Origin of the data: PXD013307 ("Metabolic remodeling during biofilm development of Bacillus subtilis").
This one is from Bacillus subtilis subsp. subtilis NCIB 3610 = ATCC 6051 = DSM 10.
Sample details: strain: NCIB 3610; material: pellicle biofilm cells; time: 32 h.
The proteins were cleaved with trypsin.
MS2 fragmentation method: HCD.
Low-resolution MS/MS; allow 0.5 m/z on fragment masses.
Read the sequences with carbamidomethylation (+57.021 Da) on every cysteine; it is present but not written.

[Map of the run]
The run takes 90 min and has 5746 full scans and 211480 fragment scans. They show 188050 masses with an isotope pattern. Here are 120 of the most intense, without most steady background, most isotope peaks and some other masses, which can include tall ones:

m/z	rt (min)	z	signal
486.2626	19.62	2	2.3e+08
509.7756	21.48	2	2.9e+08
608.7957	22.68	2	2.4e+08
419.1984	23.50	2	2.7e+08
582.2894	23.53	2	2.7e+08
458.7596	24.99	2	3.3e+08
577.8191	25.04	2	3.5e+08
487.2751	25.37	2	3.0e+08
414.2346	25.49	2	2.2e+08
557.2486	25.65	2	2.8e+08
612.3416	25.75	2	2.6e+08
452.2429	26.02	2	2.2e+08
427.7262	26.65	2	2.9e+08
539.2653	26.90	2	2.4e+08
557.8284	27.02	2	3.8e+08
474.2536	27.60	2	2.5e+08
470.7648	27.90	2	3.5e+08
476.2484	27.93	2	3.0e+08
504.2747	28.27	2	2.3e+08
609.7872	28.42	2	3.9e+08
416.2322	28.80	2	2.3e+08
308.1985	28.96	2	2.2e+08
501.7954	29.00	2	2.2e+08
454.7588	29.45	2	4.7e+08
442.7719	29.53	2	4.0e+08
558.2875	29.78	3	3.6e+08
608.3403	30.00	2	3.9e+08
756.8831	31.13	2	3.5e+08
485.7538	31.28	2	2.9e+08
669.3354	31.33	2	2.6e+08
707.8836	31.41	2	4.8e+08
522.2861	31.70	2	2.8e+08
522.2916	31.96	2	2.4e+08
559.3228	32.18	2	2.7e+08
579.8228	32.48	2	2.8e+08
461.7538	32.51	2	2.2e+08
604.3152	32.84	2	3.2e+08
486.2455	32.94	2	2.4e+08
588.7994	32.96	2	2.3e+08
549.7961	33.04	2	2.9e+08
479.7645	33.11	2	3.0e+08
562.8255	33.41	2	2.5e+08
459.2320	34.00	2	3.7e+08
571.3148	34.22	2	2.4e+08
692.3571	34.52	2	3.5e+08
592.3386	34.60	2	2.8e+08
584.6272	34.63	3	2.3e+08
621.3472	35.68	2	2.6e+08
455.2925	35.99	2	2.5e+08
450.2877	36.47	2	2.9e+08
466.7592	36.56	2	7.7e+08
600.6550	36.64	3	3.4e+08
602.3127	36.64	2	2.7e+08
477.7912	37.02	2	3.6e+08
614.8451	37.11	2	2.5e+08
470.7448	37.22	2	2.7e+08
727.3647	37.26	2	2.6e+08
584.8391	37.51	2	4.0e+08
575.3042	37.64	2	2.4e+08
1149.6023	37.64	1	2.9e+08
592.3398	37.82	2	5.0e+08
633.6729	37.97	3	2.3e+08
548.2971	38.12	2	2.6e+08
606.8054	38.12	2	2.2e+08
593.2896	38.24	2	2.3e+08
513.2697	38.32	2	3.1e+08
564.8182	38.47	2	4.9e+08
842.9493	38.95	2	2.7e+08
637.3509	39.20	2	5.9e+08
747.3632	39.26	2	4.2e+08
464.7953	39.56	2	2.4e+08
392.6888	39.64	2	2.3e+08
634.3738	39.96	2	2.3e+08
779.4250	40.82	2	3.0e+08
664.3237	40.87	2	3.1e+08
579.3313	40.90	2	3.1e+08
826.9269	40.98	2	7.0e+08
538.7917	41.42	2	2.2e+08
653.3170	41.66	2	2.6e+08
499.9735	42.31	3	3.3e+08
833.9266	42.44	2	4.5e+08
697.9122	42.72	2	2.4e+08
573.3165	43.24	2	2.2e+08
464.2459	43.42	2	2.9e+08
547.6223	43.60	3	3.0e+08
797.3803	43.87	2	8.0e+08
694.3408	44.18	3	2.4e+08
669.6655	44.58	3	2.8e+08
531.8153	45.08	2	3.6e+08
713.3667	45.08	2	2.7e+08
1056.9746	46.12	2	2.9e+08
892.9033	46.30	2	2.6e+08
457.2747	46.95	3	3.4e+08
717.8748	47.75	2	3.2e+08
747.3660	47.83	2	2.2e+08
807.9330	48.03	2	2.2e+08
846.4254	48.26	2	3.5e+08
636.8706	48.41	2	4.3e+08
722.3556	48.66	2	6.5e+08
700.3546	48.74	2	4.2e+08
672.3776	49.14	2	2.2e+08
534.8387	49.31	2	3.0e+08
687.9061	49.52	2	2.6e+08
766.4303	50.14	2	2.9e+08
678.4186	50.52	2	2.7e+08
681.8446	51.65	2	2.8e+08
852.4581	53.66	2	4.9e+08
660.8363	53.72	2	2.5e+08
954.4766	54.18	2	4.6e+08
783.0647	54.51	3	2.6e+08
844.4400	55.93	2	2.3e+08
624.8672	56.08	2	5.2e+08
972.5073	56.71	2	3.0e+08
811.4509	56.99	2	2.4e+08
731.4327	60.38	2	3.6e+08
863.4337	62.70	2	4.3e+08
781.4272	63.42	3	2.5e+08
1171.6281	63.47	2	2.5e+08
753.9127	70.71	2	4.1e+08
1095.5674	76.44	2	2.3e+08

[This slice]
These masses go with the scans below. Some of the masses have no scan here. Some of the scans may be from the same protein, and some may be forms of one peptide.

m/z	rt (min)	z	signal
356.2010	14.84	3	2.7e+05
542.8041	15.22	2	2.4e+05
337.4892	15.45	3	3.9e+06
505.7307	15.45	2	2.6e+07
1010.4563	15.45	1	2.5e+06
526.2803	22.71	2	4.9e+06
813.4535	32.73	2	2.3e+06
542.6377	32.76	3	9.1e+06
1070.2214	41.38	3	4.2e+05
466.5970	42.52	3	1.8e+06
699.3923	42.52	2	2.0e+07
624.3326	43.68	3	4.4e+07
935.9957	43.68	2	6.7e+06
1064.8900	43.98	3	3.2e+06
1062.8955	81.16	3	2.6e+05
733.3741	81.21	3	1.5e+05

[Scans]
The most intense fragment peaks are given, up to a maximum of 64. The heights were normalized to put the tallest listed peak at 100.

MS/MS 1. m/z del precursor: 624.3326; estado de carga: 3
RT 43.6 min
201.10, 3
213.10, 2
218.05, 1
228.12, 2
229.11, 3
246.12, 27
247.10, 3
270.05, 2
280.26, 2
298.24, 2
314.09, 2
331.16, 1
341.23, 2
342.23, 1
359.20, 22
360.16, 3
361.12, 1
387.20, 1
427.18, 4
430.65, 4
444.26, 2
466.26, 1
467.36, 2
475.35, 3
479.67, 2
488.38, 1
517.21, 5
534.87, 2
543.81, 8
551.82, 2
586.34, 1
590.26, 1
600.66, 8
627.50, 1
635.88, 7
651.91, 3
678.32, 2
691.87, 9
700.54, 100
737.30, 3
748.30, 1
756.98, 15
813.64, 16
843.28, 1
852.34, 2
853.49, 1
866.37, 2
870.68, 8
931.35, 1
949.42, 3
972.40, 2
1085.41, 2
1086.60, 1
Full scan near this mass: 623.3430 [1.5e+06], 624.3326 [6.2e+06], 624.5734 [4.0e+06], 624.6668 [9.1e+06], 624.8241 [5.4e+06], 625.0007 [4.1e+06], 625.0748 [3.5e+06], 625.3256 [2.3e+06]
Assigned peaks: {"y4": 517.21, "y7^2+": 430.65, "y11^2+": 651.91, "y12^2+": 700.54, "y12^3+": 467.36, "y13^2+": 756.98, "y14^2+": 813.64, "y15^2+": 870.68, "b2": 246.12, "b3": 359.20, "b2-NH3": 229.11, "b3-H2O": 341.23, "b3 isotope": 360.16}
Hits:
1. MNLIPTVIEQTNRGER (confident, 99%)
From: ATP-dependent Clp protease proteolytic subunit (clpP, P80244)

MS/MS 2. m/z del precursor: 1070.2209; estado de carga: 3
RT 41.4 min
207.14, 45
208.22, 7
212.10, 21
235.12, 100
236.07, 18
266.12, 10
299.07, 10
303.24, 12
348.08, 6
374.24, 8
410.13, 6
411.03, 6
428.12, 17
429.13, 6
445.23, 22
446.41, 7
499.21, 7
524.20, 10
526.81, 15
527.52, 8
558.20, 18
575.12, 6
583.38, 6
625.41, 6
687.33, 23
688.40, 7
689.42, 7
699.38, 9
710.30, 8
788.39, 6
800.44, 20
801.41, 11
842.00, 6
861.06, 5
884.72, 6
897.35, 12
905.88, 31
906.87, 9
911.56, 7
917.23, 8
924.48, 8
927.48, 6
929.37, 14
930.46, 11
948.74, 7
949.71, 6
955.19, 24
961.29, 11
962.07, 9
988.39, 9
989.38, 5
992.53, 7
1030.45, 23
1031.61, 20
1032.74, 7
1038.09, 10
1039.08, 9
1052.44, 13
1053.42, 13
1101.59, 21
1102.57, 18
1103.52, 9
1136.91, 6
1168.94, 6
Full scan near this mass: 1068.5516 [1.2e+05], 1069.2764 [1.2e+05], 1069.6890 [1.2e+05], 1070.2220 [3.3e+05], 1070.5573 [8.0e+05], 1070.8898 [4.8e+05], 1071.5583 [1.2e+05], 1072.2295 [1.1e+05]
Assigned peaks: {"y2": 303.24, "y3": 374.24, "y5": 558.20, "y6": 687.33, "y8": 929.37, "y9": 1030.45, "y10": 1101.59, "y18^2+": 905.88, "y20^2+": 1038.09, "b2": 235.12, "b3": 348.08, "y8-H2O": 911.56, "a2": 207.14, "y4-NH3 or b4-NH3": 428.12, "y4 or b4": 445.23, "y7 or y16^2+": 800.44, "y6 isotope": 688.40, "y10 isotope": 1102.57}
Hits:
1. YALPNSEVM(+15.99)IHQPLGGAQGQATEIEIAAKR (probable, 90%)
From: ATP-dependent Clp protease proteolytic subunit (clpP, P80244)

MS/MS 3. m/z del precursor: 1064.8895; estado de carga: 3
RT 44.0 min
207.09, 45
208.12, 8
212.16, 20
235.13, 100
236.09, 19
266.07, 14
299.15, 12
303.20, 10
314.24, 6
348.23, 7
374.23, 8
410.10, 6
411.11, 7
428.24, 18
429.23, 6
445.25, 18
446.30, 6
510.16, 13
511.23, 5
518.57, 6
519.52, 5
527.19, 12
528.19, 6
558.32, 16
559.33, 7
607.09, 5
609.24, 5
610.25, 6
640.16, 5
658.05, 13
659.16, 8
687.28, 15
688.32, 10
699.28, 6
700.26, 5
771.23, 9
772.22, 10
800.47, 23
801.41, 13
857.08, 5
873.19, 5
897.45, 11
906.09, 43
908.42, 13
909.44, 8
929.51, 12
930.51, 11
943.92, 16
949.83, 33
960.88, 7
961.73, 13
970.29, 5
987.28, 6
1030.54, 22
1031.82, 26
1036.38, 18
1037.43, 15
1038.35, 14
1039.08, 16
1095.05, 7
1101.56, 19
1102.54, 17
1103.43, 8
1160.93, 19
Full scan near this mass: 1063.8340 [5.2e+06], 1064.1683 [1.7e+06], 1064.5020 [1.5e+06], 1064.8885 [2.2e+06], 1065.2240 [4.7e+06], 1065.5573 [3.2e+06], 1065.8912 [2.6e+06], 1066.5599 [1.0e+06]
Against scan 2, this peptide measures about 15.99 Da lighter. Shared peaks include scan 2's b3, y2, y3, y5, y6, y8, y9 and y10.
Assigned peaks: {"y2": 303.20, "y3": 374.23, "y5": 558.32, "y6": 687.28, "y7": 800.47, "y8": 929.51, "y9": 1030.54, "y10": 1101.56, "y15^2+": 772.22, "y17^2+": 857.08, "y21^2+": 1095.05, "b2": 235.13, "b3": 348.23, "y4-NH3": 428.24, "a2": 207.09, "y4 or b4": 445.25, "y4-NH3 isotope": 429.23, "y7 isotope": 801.41}
Hits:
1. YALPNSEVMIHQPLGGAQGQATEIEIAAKR (confident, 99%)
From: ATP-dependent Clp protease proteolytic subunit (clpP, P80244)

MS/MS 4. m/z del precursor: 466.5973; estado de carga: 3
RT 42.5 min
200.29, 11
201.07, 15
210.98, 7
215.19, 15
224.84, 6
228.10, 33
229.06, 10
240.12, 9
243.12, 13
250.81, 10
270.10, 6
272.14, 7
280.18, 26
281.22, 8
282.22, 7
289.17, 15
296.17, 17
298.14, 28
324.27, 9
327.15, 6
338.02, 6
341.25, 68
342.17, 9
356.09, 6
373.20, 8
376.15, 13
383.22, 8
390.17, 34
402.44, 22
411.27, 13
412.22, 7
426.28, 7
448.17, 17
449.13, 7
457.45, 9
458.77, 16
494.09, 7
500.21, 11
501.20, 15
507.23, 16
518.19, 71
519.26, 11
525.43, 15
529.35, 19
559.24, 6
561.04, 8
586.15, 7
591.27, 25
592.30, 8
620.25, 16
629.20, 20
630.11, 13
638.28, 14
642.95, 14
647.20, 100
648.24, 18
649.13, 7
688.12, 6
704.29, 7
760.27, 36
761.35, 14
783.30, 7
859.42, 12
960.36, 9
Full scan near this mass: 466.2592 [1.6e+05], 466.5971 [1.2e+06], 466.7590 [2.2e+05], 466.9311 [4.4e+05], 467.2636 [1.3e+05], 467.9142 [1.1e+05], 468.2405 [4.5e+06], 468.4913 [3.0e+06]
Assigned peaks: {"y2": 289.17, "y3": 390.17, "y4": 518.19, "y5": 647.20, "y6": 760.27, "y7": 859.42, "y8": 960.36, "y9^2+": 529.35, "b2": 228.10, "b3": 341.25, "b6": 638.28, "b7^2+": 376.15, "y2-NH3": 272.14, "y3-NH3": 373.20, "y4-H2O": 500.21, "y4-NH3": 501.20, "y5-H2O": 629.20, "b2-NH3": 210.98, "y5^2+ or b3-NH3": 324.27, "y4 isotope": 519.26, "y5 isotope": 648.24, "y6 isotope": 761.35}
Hits:
1. NLIPTVIEQTNR (confident, 99%)
From: ATP-dependent Clp protease proteolytic subunit (clpP, P80244)

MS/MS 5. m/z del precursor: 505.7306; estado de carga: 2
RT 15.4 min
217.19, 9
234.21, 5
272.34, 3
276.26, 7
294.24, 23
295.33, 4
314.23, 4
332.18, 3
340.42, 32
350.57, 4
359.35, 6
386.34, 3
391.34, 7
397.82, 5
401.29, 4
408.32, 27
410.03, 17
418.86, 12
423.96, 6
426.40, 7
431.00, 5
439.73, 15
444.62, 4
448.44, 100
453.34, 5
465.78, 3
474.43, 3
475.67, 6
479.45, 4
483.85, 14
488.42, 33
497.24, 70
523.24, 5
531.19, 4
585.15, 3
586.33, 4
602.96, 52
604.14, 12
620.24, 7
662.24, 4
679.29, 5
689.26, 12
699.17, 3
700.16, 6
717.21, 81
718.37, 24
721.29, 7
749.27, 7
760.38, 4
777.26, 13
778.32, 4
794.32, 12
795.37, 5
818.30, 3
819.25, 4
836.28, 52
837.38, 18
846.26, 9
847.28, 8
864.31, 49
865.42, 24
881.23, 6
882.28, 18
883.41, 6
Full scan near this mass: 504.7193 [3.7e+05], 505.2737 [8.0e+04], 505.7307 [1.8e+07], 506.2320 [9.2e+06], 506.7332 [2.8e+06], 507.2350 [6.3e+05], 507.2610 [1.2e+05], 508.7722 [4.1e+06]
Assigned peaks: {"y2": 294.24, "y3": 408.32, "y4": 523.24, "y5": 679.29, "y5^2+": 340.42, "y6": 794.32, "y7^2+": 448.44, "b2": 217.19, "b3": 332.18, "b4": 488.42, "b6": 717.21, "b7": 864.31, "y2-H2O": 276.26, "b3-H2O": 314.23, "b5-H2O": 585.15, "b5-NH3": 586.33, "b7-H2O": 846.26, "a6": 689.26, "b6 isotope": 718.37, "y6 isotope": 795.37, "b7 isotope": 865.42}
Hits:
1. DTDRDNFK (confident, 99%)
From: ATP-dependent Clp protease proteolytic subunit (clpP, P80244)

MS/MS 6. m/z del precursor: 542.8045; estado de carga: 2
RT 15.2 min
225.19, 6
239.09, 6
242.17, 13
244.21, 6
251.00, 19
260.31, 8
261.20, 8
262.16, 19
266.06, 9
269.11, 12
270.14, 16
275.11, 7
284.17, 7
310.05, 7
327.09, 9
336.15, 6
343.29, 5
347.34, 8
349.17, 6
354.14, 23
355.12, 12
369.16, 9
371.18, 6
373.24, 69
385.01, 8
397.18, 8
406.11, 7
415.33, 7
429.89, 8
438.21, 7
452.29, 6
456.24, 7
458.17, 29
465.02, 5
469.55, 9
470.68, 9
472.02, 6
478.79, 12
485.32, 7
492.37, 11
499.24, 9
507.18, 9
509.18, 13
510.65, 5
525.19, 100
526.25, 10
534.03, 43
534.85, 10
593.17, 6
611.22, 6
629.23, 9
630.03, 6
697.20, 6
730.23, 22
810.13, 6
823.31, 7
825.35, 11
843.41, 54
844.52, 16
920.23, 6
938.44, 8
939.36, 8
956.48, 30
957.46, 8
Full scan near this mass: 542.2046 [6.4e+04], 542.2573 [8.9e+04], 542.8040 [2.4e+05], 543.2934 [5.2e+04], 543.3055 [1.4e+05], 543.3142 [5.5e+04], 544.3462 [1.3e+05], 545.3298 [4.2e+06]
Assigned peaks: {"y2": 262.16, "y5": 629.23, "y6": 730.23, "y7": 843.41, "y8": 956.48, "y8^2+": 478.79, "b2": 242.17, "b4": 456.24, "b7": 823.31, "b8": 938.44, "y2-H2O": 244.21, "y5-H2O": 611.22, "y7-H2O": 825.35, "b2-NH3": 225.19, "b4-H2O": 438.21, "precursor-H2O^2+": 534.03, "y7 isotope": 844.52, "y8 isotope": 957.46}
Hits:
1. KILTHTEDK (confident, 99%)
From: ATP-dependent Clp protease proteolytic subunit (clpP, P80244)

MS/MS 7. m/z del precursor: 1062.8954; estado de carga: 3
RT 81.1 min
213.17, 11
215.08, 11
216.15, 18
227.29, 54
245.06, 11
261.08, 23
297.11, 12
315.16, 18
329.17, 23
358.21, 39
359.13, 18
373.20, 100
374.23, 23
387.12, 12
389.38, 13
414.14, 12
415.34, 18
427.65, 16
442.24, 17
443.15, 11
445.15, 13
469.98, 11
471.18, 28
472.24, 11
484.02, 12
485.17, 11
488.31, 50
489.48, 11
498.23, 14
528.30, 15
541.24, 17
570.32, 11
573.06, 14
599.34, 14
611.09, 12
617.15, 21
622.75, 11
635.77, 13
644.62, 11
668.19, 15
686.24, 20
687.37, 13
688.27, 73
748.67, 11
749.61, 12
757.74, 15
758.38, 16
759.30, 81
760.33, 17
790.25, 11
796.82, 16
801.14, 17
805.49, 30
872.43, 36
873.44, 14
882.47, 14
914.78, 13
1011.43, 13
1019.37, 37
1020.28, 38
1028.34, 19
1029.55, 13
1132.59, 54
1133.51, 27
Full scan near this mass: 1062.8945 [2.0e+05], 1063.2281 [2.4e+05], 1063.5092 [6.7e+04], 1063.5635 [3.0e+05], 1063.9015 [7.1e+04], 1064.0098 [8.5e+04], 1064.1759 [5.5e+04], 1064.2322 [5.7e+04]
Assigned peaks: {"y3": 373.20, "y4": 488.31, "y5": 617.15, "y6": 688.27, "y7": 759.30, "y8": 872.43, "y9": 1019.37, "y10": 1132.59, "b2": 227.29, "b3": 358.21, "b5": 528.30, "b7": 686.24, "b20^2+": 1028.34, "y5-H2O": 599.34, "b10-H2O": 1011.43, "b16-H2O^2+": 805.49, "b4 or y4-NH3": 471.18, "y3 isotope": 374.23, "y4 isotope": 489.48, "y7 isotope": 760.33, "y8 isotope": 873.44, "y10 isotope": 1133.51}
Hits:
1. IIMLGSAIDDNVANSIVSQLLFLAAEDPEK (confident, 99%)
From: ATP-dependent Clp protease proteolytic subunit (clpP, P80244)

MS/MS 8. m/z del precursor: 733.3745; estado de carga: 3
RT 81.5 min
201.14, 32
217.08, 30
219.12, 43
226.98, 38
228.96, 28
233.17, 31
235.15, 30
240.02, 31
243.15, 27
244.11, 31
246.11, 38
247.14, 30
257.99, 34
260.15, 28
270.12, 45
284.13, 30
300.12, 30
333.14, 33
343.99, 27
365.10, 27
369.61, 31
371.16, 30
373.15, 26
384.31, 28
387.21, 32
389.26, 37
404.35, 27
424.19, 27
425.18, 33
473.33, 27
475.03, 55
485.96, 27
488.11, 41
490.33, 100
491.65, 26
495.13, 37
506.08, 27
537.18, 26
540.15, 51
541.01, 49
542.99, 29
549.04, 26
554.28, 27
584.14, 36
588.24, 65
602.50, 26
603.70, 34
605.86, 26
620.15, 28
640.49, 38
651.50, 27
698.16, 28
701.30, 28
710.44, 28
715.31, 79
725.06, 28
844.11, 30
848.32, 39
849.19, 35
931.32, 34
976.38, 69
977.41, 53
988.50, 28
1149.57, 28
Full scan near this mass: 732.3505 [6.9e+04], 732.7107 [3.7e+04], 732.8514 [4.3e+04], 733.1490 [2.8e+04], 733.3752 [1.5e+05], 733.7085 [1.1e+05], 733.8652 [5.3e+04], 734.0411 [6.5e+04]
Assigned peaks: {"y3": 333.14, "y5": 475.03, "y6": 588.24, "y7": 701.30, "y8": 848.32, "y10": 976.38, "y11^2+": 554.28, "b13^2+": 640.49, "b11-H2O^2+": 537.18, "a4": 373.15, "y10 isotope": 977.41}
Hits:
1. VSTICIGMAASMGAFLLAAGEK (probable, 90%)
From: ATP-dependent Clp protease proteolytic subunit (clpP, P80244)

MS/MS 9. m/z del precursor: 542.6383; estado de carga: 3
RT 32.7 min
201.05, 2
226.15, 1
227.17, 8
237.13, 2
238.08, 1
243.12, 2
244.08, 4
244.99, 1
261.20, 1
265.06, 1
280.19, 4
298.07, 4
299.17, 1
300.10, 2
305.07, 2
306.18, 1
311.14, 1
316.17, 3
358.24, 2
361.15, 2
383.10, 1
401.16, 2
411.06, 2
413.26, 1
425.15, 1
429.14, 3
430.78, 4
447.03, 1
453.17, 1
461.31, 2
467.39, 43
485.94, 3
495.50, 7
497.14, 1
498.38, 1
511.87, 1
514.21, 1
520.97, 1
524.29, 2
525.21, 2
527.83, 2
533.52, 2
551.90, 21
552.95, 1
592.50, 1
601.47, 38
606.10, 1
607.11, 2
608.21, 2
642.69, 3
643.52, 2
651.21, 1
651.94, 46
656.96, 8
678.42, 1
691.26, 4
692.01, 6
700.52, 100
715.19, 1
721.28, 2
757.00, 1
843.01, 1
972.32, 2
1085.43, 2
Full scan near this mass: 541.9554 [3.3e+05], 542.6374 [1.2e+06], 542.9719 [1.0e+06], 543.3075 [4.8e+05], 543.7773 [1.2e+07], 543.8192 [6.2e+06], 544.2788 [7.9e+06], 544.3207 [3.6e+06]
Against scan 1, the neutral mass is about 245.08 Da lighter. The peaks in common include that scan's y7^2+, y11^2+, y12^2+ and y12^3+.
Assigned peaks: {"y5^2+": 316.17, "y7^2+": 430.78, "y8^2+": 495.50, "y9^2+": 551.90, "y10^2+": 601.47, "y11^2+": 651.94, "y12^2+": 700.52, "y12^3+": 467.39, "b2": 227.17}
Hits:
1. LIPTVIEQTNRGER (confident, 99%)
From: ATP-dependent Clp protease proteolytic subunit (clpP, P80244)

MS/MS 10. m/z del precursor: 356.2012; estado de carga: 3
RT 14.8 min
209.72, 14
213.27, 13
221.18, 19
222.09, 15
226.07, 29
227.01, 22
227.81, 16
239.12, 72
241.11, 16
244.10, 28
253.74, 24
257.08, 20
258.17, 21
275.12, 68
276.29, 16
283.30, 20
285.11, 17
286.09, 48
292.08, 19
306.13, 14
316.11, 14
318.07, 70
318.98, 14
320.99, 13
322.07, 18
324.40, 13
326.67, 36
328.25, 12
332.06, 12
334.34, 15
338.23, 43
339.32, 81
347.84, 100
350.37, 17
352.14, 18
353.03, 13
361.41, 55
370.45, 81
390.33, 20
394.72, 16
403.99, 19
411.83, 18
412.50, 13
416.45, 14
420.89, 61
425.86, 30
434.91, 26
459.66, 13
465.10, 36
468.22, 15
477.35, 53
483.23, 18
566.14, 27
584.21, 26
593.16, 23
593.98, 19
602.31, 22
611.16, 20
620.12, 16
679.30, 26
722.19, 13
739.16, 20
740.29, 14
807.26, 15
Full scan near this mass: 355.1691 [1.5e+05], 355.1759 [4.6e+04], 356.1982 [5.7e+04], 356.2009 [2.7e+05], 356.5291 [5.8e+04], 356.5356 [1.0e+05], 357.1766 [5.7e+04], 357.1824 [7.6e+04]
Assigned peaks: {"y2": 275.12, "y5": 602.31, "y6": 739.16, "y6^2+": 370.45, "y7^2+": 420.89, "y8^2+": 477.35, "b4": 465.10, "b5": 566.14, "b6^2+": 339.32, "y2-H2O": 257.08, "precursor-H2O^3+": 350.37}
Hits:
1. ILTHTE(-18.01)DKK (possible, 45%)
2. ILTHT(-18.01)EDKK (unlikely, 35%)
3. ILTHTED(-18.01)KK (unlikely, 5%)
From: ATP-dependent Clp protease proteolytic subunit (clpP, P80244)

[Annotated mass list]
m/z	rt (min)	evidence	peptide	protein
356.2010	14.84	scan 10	ILTHTE(-18.01)DKK (site uncertain)	clpP
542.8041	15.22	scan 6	KILTHTEDK	clpP
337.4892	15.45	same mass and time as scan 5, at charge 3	DTDRDNFK	clpP
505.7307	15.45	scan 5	DTDRDNFK	clpP
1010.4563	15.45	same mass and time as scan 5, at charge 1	DTDRDNFK	clpP
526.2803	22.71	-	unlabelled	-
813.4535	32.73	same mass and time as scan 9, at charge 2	LIPTVIEQTNRGER	clpP
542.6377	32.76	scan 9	LIPTVIEQTNRGER	clpP
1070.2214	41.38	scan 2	YALPNSEVM(+15.99)IHQPLGGAQGQATEIEIAAKR	clpP
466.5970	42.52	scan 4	NLIPTVIEQTNR	clpP
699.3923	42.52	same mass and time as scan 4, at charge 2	NLIPTVIEQTNR	clpP
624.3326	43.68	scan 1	MNLIPTVIEQTNRGER	clpP
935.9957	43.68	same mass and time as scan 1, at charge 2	MNLIPTVIEQTNRGER	clpP
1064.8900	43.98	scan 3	YALPNSEVMIHQPLGGAQGQATEIEIAAKR	clpP
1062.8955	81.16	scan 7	IIMLGSAIDDNVANSIVSQLLFLAAEDPEK	clpP
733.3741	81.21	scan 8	VSTICIGMAASMGAFLLAAGEK	clpP

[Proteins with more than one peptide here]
- Scans 1, 2, 3, 4, 5, 6, 7, 8, 9 and 10: 9 peptides of ATP-dependent Clp protease proteolytic subunit (clpP, P80244). These scans cover residues 1-16, 29-58, 88-109, 113-142, 168-175 and 188-197 of its 197 residues.